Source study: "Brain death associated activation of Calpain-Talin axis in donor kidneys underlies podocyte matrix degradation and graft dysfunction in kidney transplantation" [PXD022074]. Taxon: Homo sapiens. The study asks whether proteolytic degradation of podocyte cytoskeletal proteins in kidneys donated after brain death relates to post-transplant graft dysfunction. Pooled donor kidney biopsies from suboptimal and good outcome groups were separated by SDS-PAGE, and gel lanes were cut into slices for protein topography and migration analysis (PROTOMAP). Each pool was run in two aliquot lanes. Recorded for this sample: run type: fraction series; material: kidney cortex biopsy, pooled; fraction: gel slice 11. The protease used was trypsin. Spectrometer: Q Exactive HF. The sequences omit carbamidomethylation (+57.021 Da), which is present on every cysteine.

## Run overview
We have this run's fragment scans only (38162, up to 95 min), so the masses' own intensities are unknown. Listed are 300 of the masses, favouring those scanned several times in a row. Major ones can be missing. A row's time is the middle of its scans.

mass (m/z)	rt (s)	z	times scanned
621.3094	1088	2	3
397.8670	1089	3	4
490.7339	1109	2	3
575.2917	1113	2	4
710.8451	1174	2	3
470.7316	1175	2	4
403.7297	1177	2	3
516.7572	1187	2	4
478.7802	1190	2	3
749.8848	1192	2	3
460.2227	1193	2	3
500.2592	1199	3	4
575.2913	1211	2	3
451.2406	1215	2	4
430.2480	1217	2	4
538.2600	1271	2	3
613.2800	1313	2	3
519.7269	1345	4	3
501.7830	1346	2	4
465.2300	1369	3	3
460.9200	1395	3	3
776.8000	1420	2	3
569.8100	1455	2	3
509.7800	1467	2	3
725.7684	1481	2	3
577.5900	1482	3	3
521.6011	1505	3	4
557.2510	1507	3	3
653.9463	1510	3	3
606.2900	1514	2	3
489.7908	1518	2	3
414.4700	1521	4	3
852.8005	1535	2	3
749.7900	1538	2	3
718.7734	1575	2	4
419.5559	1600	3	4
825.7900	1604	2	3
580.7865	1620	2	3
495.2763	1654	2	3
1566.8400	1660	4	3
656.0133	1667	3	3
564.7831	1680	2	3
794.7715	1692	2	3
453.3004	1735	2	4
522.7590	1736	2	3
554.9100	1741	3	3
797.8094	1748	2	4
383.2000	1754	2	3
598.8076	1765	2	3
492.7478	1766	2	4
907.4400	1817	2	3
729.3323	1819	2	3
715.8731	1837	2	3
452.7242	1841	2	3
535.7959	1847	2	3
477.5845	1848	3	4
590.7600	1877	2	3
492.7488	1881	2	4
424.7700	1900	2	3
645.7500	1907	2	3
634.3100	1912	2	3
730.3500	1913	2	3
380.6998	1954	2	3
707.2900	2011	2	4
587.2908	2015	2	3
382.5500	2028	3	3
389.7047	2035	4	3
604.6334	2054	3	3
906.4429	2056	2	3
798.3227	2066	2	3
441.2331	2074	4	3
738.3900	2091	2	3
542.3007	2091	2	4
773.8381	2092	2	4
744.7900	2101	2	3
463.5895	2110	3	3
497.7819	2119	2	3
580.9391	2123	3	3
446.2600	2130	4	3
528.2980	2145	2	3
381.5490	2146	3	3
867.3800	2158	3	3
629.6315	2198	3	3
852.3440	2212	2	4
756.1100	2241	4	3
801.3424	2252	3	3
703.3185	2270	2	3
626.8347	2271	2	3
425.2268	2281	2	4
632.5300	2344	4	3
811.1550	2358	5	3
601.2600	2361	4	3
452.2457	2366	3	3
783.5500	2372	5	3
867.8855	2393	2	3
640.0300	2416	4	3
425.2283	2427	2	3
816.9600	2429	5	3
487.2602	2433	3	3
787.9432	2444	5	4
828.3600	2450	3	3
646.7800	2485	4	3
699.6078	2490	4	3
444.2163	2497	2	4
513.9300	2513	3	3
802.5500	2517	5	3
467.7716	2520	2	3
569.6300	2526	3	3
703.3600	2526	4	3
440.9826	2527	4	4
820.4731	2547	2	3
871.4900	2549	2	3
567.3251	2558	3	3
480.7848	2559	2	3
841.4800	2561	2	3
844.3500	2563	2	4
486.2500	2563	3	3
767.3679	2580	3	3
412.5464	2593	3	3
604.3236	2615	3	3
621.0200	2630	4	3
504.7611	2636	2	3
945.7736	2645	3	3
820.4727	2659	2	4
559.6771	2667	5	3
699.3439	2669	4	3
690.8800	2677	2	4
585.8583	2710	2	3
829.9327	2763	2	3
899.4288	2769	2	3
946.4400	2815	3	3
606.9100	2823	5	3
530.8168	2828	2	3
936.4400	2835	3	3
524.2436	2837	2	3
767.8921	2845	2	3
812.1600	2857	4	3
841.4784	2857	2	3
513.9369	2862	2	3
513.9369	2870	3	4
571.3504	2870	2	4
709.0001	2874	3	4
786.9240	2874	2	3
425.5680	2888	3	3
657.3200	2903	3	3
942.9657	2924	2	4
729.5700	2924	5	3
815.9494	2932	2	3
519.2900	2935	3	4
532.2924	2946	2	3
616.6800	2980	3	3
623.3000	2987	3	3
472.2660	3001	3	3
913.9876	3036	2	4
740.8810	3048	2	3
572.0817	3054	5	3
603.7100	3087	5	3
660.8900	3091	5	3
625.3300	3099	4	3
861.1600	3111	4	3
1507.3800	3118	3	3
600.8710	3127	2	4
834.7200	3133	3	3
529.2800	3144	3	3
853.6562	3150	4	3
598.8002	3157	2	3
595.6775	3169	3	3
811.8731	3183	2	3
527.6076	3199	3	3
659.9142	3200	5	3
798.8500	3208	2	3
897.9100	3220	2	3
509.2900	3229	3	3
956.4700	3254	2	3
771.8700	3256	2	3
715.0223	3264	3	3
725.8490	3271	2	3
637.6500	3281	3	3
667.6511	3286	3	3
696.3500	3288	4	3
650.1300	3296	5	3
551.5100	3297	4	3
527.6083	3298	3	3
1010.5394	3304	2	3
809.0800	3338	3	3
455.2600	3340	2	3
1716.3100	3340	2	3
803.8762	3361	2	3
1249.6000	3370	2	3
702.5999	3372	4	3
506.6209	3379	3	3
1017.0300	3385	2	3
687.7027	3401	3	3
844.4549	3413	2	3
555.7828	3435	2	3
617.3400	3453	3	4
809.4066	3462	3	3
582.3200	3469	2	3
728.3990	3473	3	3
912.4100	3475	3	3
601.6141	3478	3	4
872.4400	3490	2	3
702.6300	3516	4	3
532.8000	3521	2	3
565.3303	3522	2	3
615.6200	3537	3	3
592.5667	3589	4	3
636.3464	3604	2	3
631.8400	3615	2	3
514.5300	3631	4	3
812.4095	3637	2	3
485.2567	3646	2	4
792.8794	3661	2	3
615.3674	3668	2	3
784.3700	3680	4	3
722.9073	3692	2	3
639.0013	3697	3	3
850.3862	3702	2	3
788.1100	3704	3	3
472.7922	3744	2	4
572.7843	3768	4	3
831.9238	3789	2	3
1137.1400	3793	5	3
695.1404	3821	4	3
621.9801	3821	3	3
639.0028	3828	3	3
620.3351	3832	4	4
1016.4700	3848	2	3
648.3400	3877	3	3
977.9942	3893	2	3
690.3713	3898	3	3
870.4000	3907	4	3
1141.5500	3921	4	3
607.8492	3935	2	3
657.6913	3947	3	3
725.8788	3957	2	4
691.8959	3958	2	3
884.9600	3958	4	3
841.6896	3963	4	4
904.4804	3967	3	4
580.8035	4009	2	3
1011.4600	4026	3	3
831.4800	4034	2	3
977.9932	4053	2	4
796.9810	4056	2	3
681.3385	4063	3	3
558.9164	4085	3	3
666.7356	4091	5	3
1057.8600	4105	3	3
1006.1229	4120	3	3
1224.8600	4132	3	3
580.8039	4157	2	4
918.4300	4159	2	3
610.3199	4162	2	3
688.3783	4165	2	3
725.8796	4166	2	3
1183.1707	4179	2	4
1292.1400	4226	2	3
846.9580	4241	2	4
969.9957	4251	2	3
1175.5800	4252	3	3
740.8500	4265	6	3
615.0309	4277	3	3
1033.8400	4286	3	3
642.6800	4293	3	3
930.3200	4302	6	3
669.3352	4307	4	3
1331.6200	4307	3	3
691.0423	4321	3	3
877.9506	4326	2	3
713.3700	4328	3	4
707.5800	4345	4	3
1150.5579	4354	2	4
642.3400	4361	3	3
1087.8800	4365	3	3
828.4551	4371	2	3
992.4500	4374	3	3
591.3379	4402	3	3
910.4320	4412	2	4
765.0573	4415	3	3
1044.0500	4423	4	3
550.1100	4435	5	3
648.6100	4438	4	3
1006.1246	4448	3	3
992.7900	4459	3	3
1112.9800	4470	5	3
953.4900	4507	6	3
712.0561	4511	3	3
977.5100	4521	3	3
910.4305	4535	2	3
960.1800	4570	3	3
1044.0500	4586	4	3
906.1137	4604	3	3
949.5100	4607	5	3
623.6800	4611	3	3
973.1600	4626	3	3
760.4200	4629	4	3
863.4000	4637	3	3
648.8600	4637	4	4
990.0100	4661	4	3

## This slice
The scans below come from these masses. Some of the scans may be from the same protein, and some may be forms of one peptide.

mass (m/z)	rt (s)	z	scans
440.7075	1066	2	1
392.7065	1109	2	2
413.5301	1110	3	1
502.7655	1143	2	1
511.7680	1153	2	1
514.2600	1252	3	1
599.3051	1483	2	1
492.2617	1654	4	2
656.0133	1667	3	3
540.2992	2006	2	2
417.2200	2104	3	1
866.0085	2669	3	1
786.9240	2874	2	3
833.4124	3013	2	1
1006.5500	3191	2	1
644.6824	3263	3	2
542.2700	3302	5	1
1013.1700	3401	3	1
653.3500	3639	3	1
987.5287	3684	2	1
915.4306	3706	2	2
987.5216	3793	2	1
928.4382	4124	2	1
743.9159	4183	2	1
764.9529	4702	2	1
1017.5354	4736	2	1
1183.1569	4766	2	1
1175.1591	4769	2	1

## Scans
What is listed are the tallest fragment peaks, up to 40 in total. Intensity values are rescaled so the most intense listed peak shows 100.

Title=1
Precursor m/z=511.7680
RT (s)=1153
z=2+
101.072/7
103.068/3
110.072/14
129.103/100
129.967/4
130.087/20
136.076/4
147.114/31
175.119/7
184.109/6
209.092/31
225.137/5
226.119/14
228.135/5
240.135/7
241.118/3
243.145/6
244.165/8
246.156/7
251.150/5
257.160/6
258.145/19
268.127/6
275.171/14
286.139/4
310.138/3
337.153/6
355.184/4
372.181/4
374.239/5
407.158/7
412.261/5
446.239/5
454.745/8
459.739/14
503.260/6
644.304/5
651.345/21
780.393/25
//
Annotated peaks: 147.114: y1, 275.171: y2, 374.239: y3, 651.345: y5, 780.393: y6, 454.745: y7++, 243.145: b2, 268.127: b4++, 129.103: y1-H2O, 130.087: y1-NH3, 257.160: y2-H2O, 258.145: y2-NH3, 225.137: b2-H2O, 226.119: b2-NH3, 503.260: parent-NH3++, 228.135: internal VQ, 407.158: internal EYN, 101.072: immonium Q, 136.076: immonium Y
Top candidate: NKEYNVQK
Estimated confidence: 0.99
Other candidates: none

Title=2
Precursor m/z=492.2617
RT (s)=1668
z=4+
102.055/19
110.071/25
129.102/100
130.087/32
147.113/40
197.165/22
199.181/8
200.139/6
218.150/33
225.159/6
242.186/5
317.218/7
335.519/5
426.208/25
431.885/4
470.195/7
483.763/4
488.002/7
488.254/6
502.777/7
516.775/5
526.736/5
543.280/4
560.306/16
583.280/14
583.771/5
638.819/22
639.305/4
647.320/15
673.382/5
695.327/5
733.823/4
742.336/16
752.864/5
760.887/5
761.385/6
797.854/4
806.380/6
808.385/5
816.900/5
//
Annotated peaks: 147.113: y1, 218.150: y2, 317.218: y3, 560.306: y5, 673.382: y6, 742.336: y13++, 806.380: y14++, 242.186: b2, 200.139: b5+++, 647.320: b11++, 431.885: b11+++, 760.887: b13++, 129.102: y1-H2O, 130.087: y1-NH3, 543.280: y5-NH3, 583.280: y10-NH3++, 733.823: y13-NH3++, 225.159: b2-NH3, 516.775: b9-NH3++, 638.819: b11-NH3++, 816.900: b14-NH3++, 488.002: parent-NH3++++, 102.055: immonium E, 110.071: immonium H, 488.254: parent-NH3++++ M+1, 761.385: b13++ M+1
Top candidate: KIIKDGEQHEDLNEVAK
Estimated confidence: 0.99
Other candidates: none

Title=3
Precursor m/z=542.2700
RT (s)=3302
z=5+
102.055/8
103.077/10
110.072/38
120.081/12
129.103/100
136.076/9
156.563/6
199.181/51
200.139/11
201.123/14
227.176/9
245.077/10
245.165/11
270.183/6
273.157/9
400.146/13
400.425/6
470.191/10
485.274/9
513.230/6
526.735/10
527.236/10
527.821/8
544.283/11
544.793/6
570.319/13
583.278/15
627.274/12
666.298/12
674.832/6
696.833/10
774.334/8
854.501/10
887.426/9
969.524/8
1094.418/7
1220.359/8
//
Annotated peaks: 400.146: y3, 513.230: y4, 627.274: y5, 887.426: y7, 227.176: b2, 583.278: b10++, 245.077: y2-H2O, 199.181: a2, 102.055: immonium E, 110.072: immonium H, 120.081: immonium F
Top candidate: IIKDGEQHEDLN[Deamidated]EVAKLFNIHED
Estimated confidence: 0.50
Other candidates: IIKDGEQHEDLNEVAKLFNIHED picked at isotope +1, probability 0.40
The extra dalton could be deamidation or an isotope peak.

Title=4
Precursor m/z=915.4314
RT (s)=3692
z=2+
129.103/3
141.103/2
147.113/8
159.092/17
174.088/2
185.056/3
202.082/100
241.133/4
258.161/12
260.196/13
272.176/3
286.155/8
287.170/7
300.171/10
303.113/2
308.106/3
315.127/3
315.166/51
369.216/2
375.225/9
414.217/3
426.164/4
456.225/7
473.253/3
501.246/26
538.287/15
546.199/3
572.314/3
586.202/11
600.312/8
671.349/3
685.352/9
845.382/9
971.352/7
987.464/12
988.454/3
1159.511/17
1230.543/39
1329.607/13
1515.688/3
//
Annotated peaks: 147.113: y1, 260.196: y2, 375.225: y3, 538.287: y4, 685.352: y5, 845.382: y6, 987.464: y8, 1159.511: y10, 1230.543: y11, 1329.607: y12, 1515.688: y13, 202.082: b2, 315.166: b3, 501.246: b4, 600.312: b5, 671.349: b6, 129.103: y1-H2O, 185.056: b2-NH3, 174.088: a2, 287.170: a3, 473.253: a4, 572.314: a5, 258.161: internal WV-CO, 272.176: internal IW-CO, 286.155: internal WV, 300.171: internal IW, 303.113: internal AAC, 308.106: internal CF, 315.127: internal AGDA, 426.164: internal FYD, 159.092: immonium W
Top candidate: SNIWVAGDAACFYDIK
Estimated confidence: 0.99
Other candidates: none

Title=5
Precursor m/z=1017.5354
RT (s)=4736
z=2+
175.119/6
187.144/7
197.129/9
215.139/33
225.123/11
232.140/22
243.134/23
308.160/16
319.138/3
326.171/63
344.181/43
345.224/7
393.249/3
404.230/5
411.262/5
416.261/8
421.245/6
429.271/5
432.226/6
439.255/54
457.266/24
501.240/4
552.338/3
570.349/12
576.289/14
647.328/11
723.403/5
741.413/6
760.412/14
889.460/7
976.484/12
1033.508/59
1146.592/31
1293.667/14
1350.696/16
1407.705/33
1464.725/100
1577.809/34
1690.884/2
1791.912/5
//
Annotated peaks: 175.119: y1, 232.140: y2, 345.224: y3, 416.261: y4, 576.289: y5, 647.328: y6, 760.412: y7, 889.460: y8, 976.484: y9, 1033.508: y10, 1146.592: y11, 1293.667: y12, 1407.705: y14, 1464.725: y15, 1577.809: y16, 1690.884: y17, 243.134: b2, 344.181: b3, 457.266: b4, 570.349: b5, 741.413: b8, 225.123: b2-H2O, 326.171: b3-H2O, 439.255: b4-H2O, 552.338: b5-H2O, 723.403: b8-H2O, 215.139: a2, 429.271: a4, 319.138: internal GGGF
Top candidate: [Acetyl]-SITIIGGGFLGSELACALGR
Estimated confidence: 0.85
Other candidates: something else, probability 0.15

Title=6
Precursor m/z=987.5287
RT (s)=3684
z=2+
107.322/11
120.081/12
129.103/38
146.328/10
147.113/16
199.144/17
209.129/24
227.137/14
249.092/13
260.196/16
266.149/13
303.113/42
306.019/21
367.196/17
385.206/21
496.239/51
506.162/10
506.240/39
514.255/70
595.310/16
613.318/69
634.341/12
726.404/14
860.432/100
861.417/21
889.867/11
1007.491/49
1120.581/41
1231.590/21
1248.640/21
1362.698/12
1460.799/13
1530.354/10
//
Annotated peaks: 147.113: y1, 506.240: y5, 634.341: y6, 860.432: y8, 1007.491: y9, 1120.581: y10, 1248.640: y11, 1460.799: y13, 227.137: b2, 385.206: b4, 514.255: b5, 613.318: b6, 726.404: b7, 129.103: y1-H2O, 209.129: b2-H2O, 266.149: b3-H2O, 367.196: b4-H2O, 496.239: b5-H2O, 595.310: b6-H2O, 199.144: a2, 303.113: internal GNM, 120.081: immonium F
Top candidate: [Acetyl]-ALGTEVIQLFPEKGNMGK
Estimated confidence: 0.85
Other candidates: something else, probability 0.15

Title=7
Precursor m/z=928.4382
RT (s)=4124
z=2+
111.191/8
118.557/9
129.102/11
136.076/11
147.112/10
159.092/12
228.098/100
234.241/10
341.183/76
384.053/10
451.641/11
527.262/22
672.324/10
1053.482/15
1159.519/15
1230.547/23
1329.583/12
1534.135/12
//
Annotated peaks: 147.112: y1, 1159.519: y10, 1230.547: y11, 228.098: b2, 341.183: b3, 527.262: b4, 129.102: y1-H2O, 136.076: immonium Y, 159.092: immonium W
Top candidate: [Delta:H(2)C(2)]-SNIWVAGDAACFYDIK
Estimated confidence: 0.40
Other candidates: something else, probability 0.60

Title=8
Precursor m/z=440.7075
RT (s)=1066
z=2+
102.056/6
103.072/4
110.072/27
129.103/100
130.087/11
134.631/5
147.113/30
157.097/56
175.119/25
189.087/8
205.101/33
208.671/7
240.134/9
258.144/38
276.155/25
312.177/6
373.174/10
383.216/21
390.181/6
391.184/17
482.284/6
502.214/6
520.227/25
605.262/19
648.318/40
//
Annotated peaks: 147.113: y1, 276.155: y2, 391.184: y3, 520.227: y4, 648.318: y5, 390.181: y6++, 605.262: b5, 129.103: y1-H2O, 130.087: y1-NH3, 258.144: y2-H2O, 373.174: y3-H2O, 502.214: y4-H2O, 205.101: a2, 102.056: immonium E
Top candidate: TMKEDEK
Estimated confidence: 0.99
Other candidates: none

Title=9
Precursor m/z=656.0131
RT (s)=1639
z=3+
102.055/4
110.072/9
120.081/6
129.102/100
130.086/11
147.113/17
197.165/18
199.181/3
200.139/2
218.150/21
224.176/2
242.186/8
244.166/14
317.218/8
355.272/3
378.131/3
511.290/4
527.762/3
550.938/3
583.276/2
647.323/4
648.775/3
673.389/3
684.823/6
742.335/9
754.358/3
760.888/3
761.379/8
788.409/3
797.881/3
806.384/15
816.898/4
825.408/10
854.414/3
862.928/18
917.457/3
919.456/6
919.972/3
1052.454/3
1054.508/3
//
The same neutral mass as scan 2, at another charge and at about the same time. Shared peaks include that scan's b11++, b13++, y1, y2, y3, y6, y13++ and y14++.
Annotated peaks: 147.113: y1, 218.150: y2, 317.218: y3, 673.389: y6, 788.409: y7, 917.457: y8, 1054.508: y9, 527.762: y9++, 684.823: y12++, 742.335: y13++, 806.384: y14++, 862.928: y15++, 919.456: y16++, 242.186: b2, 355.272: b3, 647.323: b11++, 760.888: b13++, 825.408: b14++, 129.102: y1-H2O, 130.086: y1-NH3, 200.139: y2-H2O, 583.276: y10-NH3++, 854.414: y15-NH3++, 224.176: b2-H2O, 816.898: b14-NH3++, 102.055: immonium E, 110.072: immonium H
Top candidate: KIIKDGEQHEDLNEVAK
Estimated confidence: 0.99
Other candidates: none

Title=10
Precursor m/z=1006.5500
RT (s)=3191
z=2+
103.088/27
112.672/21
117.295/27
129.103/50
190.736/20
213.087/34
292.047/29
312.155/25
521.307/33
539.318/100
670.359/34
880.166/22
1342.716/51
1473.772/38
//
Annotated peaks: 1473.772: y15, 213.087: b2, 312.155: b3, 539.318: b5, 670.359: b6, 129.103: y1-H2O, 521.307: b5-H2O
Top candidate: [Delta:H(2)C(2)]-EGVKVMPNAIVQSVGVSSGK
Estimated confidence: 0.40
Other candidates: something else, probability 0.60

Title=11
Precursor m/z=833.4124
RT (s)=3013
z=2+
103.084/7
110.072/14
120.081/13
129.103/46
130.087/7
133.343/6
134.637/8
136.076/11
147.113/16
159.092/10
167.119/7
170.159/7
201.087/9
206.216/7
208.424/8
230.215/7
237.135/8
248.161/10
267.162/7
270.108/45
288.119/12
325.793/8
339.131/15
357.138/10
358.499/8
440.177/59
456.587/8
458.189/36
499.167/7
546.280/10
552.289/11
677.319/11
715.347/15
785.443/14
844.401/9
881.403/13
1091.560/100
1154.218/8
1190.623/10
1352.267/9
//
Annotated peaks: 147.113: y1, 248.161: y2, 677.319: y5, 1091.560: y9, 546.280: y9++, 1190.623: y10, 201.087: b2, 288.119: b3, 129.103: y1-H2O, 130.087: y1-NH3, 270.108: b3-H2O, 357.138: b4-H2O, 458.189: b5-H2O, 552.289: internal PLGFH, 110.072: immonium H, 120.081: immonium F, 136.076: immonium Y
Top candidate: [Acetyl]-ASSSTVPLGFHYETK
Estimated confidence: 0.99
Other candidates: none

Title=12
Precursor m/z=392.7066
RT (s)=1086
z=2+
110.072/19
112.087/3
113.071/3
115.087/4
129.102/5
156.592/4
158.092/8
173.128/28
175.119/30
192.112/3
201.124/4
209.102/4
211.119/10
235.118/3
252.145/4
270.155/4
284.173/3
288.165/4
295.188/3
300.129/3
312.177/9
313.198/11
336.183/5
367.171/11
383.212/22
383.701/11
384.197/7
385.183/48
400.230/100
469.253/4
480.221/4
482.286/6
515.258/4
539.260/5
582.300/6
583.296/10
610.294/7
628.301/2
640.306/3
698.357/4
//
Annotated peaks: 175.119: y1, 400.230: y4, 515.258: y5, 336.183: y6++, 270.155: b2, 385.183: b3, 539.260: b5, 610.294: b6, 158.092: y1-NH3, 252.145: b2-H2O, 367.171: b3-H2O, 582.300: a6, 383.701: parent-H2O++, 384.197: parent-NH3++, 112.087: immonium R-NH3
Top candidate: [Acetyl]-ARDPGAR
Estimated confidence: 0.85
Other candidates: something else, probability 0.15

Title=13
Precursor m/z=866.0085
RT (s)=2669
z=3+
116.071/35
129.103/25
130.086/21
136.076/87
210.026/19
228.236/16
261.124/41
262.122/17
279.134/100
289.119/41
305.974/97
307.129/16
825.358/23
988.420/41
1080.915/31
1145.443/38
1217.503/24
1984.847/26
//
Annotated peaks: -
Top candidate: unassigned

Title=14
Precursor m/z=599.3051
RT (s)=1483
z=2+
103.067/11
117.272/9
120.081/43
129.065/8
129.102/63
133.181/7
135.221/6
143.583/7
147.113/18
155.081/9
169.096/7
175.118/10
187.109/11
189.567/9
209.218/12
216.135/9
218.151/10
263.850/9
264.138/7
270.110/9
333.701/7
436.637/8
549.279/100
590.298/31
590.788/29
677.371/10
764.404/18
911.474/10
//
Annotated peaks: 175.118: y1, 549.279: y5, 677.371: y6, 764.404: y7, 911.474: y8, 270.110: b3-NH3, 590.298: parent-H2O++, 590.788: parent-NH3++, 155.081: internal PG, 216.135: internal SK, 120.081: immonium F
Top candidate: QGTFSKPGGYR
Estimated confidence: 0.99
Other candidates: none

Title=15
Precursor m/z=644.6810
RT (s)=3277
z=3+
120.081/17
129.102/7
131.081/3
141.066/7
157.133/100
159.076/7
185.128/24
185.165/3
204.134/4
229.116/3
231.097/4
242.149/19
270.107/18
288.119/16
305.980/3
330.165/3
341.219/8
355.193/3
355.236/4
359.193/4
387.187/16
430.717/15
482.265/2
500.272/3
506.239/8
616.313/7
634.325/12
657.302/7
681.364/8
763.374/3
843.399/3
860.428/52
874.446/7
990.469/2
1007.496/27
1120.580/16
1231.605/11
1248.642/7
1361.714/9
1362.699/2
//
Relative to scan 6, this peptide measures about 42.02 Da lighter. Shared peaks include that scan's y5, y8, y9, y10 and y11.
Annotated peaks: 204.134: y2, 506.239: y5, 634.325: y6, 763.374: y7, 860.428: y8, 430.717: y8++, 1007.496: y9, 1120.580: y10, 1248.642: y11, 1361.714: y12, 681.364: y12++, 874.446: y16++, 185.128: b2, 242.149: b3, 129.102: y1-H2O, 843.399: y8-NH3, 990.469: y9-NH3, 1231.605: y11-NH3, 616.313: y11-NH3++, 157.133: a2, 131.081: internal GT-CO, 141.066: internal GT-H2O, 159.076: internal GT, 229.116: internal EV, 231.097: internal TE, 270.107: internal GTE-H2O, 288.119: internal GTE, 330.165: internal TEV, 341.219: internal VIQ, 355.236: internal IQL, 387.187: internal GTEV, 657.302: internal PEKGNM, 120.081: immonium F
Top candidate: ALGTEVIQLFPEKGNMGK
Estimated confidence: 0.99
Other candidates: none

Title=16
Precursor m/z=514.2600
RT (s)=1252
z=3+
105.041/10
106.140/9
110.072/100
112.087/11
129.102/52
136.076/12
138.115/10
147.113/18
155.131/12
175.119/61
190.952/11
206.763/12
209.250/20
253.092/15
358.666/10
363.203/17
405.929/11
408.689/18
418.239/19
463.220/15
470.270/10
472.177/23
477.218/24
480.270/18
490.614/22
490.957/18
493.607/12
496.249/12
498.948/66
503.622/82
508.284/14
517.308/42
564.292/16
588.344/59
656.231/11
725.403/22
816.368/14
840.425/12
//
Annotated peaks: 175.119: y1, 418.239: y4, 517.308: y5, 588.344: y6, 725.403: y7, 363.203: y7++, 840.425: y8, 564.292: b4, 816.368: b6, 408.689: b6++, 477.218: b7++, 253.092: internal HD, 110.072: immonium H, 112.087: immonium R-NH3
Top candidate: [Acetyl]-RVEHHDHAVVSGR
Estimated confidence: 0.80
Other candidates: something else, probability 0.20

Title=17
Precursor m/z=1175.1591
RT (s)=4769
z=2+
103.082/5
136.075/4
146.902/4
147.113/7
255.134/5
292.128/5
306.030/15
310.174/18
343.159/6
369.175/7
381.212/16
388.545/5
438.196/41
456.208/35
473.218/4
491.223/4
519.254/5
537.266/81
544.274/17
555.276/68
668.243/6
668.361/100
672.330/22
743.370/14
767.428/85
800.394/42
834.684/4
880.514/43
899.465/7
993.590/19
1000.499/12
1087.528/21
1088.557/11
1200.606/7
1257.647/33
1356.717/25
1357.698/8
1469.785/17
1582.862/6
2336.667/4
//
Annotated peaks: 147.113: y1, 310.174: y2, 381.212: y3, 544.274: y4, 672.330: y6, 743.370: y7, 800.394: y8, 899.465: y9, 1000.499: y10, 1087.528: y11, 1200.606: y12, 1257.647: y13, 1356.717: y14, 1469.785: y15, 1582.862: y16, 255.134: b2, 369.175: b3, 456.208: b4, 555.276: b5, 668.361: b6, 767.428: b7, 880.514: b8, 993.590: b9, 438.196: b4-H2O, 537.266: b5-H2O, 292.128: internal GAY, 136.075: immonium Y
Top candidate: [Delta:H(2)C(2)]-IDNSVLVLIVGLSTVGAGAYAYK
Estimated confidence: 0.90
Other candidates: none

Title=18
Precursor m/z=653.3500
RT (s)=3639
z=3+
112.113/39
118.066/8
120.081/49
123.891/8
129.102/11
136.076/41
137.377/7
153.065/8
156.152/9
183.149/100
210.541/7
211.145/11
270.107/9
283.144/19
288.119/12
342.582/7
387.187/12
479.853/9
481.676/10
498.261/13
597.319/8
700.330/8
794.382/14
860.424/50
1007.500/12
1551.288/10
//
Annotated peaks: 860.424: y8, 1007.500: y9, 211.145: b2, 498.261: b5, 597.319: b6, 129.102: y1-H2O, 183.149: a2, 270.107: internal GTE-H2O, 288.119: internal GTE, 387.187: internal GTEV, 120.081: immonium F
Top candidate: [Delta:H(2)C(2)]-ALGTEVIQLFPEKGNMGK
Estimated confidence: 0.40
Other candidates: something else, probability 0.60

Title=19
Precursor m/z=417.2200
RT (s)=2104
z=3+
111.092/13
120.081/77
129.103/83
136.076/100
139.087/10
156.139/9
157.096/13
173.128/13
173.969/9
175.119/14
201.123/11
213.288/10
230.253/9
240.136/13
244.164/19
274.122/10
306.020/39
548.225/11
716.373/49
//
Annotated peaks: -
Top candidate: unknown

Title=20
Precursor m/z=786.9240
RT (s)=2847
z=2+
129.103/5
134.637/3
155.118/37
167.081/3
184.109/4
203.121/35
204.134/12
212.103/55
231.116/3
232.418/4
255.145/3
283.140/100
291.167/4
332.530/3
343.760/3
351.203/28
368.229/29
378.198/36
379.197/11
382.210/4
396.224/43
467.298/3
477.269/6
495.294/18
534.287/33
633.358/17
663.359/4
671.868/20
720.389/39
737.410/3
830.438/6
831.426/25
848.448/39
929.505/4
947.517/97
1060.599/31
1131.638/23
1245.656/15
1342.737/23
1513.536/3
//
Annotated peaks: 204.134: y2, 291.167: y3, 378.198: y4, 477.269: y5, 534.287: y6, 633.358: y7, 720.389: y8, 848.448: y9, 947.517: y10, 1060.599: y11, 1131.638: y12, 1342.737: y14, 671.868: y14++, 231.116: b2, 129.103: y1-H2O, 830.438: y9-H2O, 831.426: y9-NH3, 929.505: y10-H2O, 663.359: y14-NH3++, 203.121: a2, 184.109: internal PN-CO, 212.103: internal PN, 283.140: internal PNA, 396.224: internal PNAI, 495.294: internal PNAIV
Top candidate: VMPNAIVQSVGVSSGK
Estimated confidence: 0.99
Other candidates: none

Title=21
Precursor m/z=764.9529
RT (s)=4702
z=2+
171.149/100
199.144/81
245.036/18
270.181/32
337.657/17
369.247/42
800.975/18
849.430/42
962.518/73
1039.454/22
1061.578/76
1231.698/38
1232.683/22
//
Annotated peaks: 849.430: y6, 962.518: y7, 1061.578: y8, 1231.698: y10, 199.144: b2, 171.149: a2, 270.181: internal VGI, 369.247: internal VVGI
Top candidate: VVVGIVLWNIFNR
Estimated confidence: 0.90
Other candidates: none

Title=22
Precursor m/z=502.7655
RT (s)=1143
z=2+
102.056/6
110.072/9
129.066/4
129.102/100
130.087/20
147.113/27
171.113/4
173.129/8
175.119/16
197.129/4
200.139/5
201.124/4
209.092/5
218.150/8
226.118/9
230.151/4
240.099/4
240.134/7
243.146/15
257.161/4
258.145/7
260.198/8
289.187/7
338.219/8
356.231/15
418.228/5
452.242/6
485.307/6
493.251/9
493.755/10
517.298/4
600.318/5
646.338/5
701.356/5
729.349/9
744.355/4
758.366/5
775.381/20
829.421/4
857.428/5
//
Annotated peaks: 147.113: y1, 218.150: y2, 289.187: y3, 418.228: y4, 517.298: y5, 646.338: y6, 775.381: y7, 452.242: y8++, 230.151: b2, 129.102: y1-H2O, 130.087: y1-NH3, 200.139: y2-H2O, 201.124: y2-NH3, 102.056: immonium E
Top candidate: TKEEVEAAK
Estimated confidence: 0.99
Other candidates: none

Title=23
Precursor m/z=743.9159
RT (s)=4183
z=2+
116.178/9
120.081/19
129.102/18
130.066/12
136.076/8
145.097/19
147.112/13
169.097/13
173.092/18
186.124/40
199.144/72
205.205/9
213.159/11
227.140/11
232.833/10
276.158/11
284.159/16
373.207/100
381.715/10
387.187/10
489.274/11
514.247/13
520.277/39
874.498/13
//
Compared with scan 6, this peptide measures about 487.23 Da lighter. Recurring here: scan 6's b2, b5 and y1. Shifted by that mass: that scan's y8 to 373.207 (y3 here), y9 to 520.277 (y4 here).
Annotated peaks: 147.112: y1, 276.158: y2, 373.207: y3, 520.277: y4, 874.498: y7, 227.140: b2, 284.159: b3, 514.247: b5, 129.102: y1-H2O, 199.144: a2, 213.159: internal VI, 387.187: internal GTEV, 120.081: immonium F
Top candidate: [Acetyl]-ALGTEVIQLFPEK
Estimated confidence: 0.85
Other candidates: something else, probability 0.15

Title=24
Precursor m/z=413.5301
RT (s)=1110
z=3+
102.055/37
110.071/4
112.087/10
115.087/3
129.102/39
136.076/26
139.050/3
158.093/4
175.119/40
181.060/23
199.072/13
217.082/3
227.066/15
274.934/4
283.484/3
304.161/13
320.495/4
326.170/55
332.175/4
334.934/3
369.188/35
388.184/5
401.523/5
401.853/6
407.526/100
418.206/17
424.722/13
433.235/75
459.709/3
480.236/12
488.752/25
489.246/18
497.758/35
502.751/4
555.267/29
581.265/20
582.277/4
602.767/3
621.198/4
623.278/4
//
Annotated peaks: 175.119: y1, 304.161: y2, 418.206: y3, 581.265: y4, 369.188: y5++, 433.235: y6++, 497.758: y7++, 332.175: y7+++, 555.267: y8++, 158.093: y1-NH3, 424.722: y6-NH3++, 488.752: y7-H2O++, 489.246: y7-NH3++, 227.066: b2-H2O, 102.055: a1, 217.082: a2, 407.526: parent-H2O+++, 112.087: immonium R-NH3, 136.076: immonium Y
Top candidate: EDEKRYNER
Estimated confidence: 0.99
Other candidates: none

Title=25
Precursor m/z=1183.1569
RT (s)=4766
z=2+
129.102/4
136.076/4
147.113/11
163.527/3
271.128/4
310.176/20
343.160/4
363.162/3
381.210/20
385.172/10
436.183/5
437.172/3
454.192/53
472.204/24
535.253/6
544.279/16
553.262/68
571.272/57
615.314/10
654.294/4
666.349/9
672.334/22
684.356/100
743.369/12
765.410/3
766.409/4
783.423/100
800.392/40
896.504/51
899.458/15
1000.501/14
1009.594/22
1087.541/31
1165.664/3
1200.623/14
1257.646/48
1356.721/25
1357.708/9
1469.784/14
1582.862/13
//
Relative to scan 17, this peptide measures about 16.00 Da heavier. Shared peaks include that scan's y9, y10, y11, y12, y13, y14, y15 and y16. Shifted by that mass: that scan's b2 to 271.128, b3 to 385.172, b4 to 472.204, b5 to 571.272, b6 to 684.356.
Annotated peaks: 147.113: y1, 310.176: y2, 381.210: y3, 544.279: y4, 615.314: y5, 672.334: y6, 743.369: y7, 800.392: y8, 899.458: y9, 1000.501: y10, 1087.541: y11, 1200.623: y12, 1257.646: y13, 1356.721: y14, 1469.784: y15, 1582.862: y16, 271.128: b2, 385.172: b3, 472.204: b4, 571.272: b5, 684.356: b6, 783.423: b7, 896.504: b8, 1009.594: b9, 1165.664: b11, 129.102: y1-H2O, 454.192: b4-H2O, 553.262: b5-H2O, 666.349: b6-H2O, 765.410: b7-H2O, 766.409: b7-NH3, 136.076: immonium Y
Top candidate: [Acetyl]-IDNSVLVLIVGLSTVGAGAYAYK
Estimated confidence: 0.90
Other candidates: none

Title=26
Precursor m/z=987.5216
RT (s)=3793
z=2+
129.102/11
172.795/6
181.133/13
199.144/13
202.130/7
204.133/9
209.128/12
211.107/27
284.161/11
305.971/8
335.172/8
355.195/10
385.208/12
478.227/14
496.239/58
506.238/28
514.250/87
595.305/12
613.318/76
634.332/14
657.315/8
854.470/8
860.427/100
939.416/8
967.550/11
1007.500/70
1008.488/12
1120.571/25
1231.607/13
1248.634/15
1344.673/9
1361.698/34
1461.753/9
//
Same precursor as scan 6, but 2 min later. Shared peaks include scan 6's b5, b6, y5, y6, y8, y9, y10 and y11.
Annotated peaks: 204.133: y2, 335.172: y3, 506.238: y5, 634.332: y6, 860.427: y8, 1007.500: y9, 1120.571: y10, 1248.634: y11, 1361.698: y12, 284.161: b3, 385.208: b4, 514.250: b5, 613.318: b6, 854.470: b8, 967.550: b9, 129.102: y1-H2O, 1231.607: y11-NH3, 1344.673: y12-NH3, 209.128: b2-H2O, 496.239: b5-H2O, 595.305: b6-H2O, 199.144: a2, 355.195: internal PEK
Top candidate: [Acetyl]-ALGTEVIQLFPEKGNMGK
Estimated confidence: 0.90
Other candidates: none

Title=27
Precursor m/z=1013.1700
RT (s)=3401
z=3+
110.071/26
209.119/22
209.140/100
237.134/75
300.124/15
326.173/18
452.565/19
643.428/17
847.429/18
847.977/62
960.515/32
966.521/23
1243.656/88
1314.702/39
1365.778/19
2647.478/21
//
Annotated peaks: 237.134: b2, 847.429: b10, 960.515: b11, 209.140: a2, 110.071: immonium H
Top candidate: HVSPAGAAVGIPLSEDEAKVCM[Oxidation]VYDLYK picked at isotope +2
Estimated confidence: 0.60
Other candidates: something else, probability 0.40

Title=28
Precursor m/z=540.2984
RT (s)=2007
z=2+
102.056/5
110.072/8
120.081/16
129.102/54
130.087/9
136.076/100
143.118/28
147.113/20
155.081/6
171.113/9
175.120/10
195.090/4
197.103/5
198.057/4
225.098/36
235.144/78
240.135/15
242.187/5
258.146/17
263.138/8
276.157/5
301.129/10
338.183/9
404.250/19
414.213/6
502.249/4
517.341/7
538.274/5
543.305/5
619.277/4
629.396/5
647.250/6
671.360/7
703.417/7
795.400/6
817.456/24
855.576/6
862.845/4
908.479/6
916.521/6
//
Annotated peaks: 147.113: y1, 276.157: y2, 404.250: y3, 517.341: y4, 703.417: y5, 817.456: y6, 916.521: y7, 263.138: b2, 129.102: y1-H2O, 130.087: y1-NH3, 258.146: y2-H2O, 235.144: a2, 242.187: internal IK, 301.129: internal NW, 414.213: internal NWI, 102.056: immonium E, 136.076: immonium Y
Top candidate: YVNWIKEK
Estimated confidence: 0.99
Other candidates: none

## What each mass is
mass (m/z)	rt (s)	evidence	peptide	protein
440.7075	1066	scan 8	TMKEDEK	AIFM1
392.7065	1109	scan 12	[Acetyl]-ARDPGAR	AIFM1
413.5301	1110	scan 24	EDEKRYNER	AIFM1
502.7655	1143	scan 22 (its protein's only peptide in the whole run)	TKEEVEAAK	UBXN4 (rests on one peptide)
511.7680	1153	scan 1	NKEYNVQK	SLCO2A1
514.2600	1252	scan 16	[Acetyl]-RVEHHDHAVVSGR (uncertain)	AIFM1, if the peptide is right
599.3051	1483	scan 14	QGTFSKPGGYR	GBP2
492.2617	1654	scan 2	KIIKDGEQHEDLNEVAK	AIFM1
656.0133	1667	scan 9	KIIKDGEQHEDLNEVAK	AIFM1
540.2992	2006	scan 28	YVNWIKEK	F9
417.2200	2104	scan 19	unlabelled	-
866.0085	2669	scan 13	unlabelled	-
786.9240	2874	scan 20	VMPNAIVQSVGVSSGK	AIFM1
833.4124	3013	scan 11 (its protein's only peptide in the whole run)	[Acetyl]-ASSSTVPLGFHYETK	BCL2L13 (rests on one peptide)
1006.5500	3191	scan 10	[Delta:H(2)C(2)]-EGVKVMPNAIVQSVGVSSGK (only a guess)	AIFM1, if the peptide is right
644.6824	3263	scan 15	ALGTEVIQLFPEKGNMGK	AIFM1
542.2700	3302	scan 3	IIKDGEQHEDLN[Deamidated]EVAKLFNIHED (uncertain)	AIFM1
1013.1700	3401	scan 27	HVSPAGAAVGIPLSEDEAKVCM[Oxidation]VYDLYK picked at isotope +2 (uncertain)	ATIC, if the peptide is right
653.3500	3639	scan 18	[Delta:H(2)C(2)]-ALGTEVIQLFPEKGNMGK (only a guess)	AIFM1, if the peptide is right
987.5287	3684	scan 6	[Acetyl]-ALGTEVIQLFPEKGNMGK	AIFM1
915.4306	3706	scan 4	SNIWVAGDAACFYDIK	AIFM1
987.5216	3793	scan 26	[Acetyl]-ALGTEVIQLFPEKGNMGK	AIFM1
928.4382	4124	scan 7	[Delta:H(2)C(2)]-SNIWVAGDAACFYDIK (only a guess)	AIFM1, if the peptide is right
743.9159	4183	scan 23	[Acetyl]-ALGTEVIQLFPEK	AIFM1
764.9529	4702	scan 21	VVVGIVLWNIFNR	AIFM1
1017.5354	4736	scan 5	[Acetyl]-SITIIGGGFLGSELACALGR	AIFM1
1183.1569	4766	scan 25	[Acetyl]-IDNSVLVLIVGLSTVGAGAYAYK	AIFM1
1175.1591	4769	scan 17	[Delta:H(2)C(2)]-IDNSVLVLIVGLSTVGAGAYAYK	AIFM1

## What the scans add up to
- Scans 2, 3, 4, 5, 6, 8, 9, 12, 15, 17, 20, 21, 23, 24, 25 and 26: 12 peptides of Apoptosis-inducing factor 1, mitochondrial (AIFM1, O95831). These scans cover residues 64-98, 152-158, 302-321, 325-342, 363-378, 431-446, 572-584 and 590-613 of its 613 residues. Scans 7, 10, 16 and 18 may belong here too.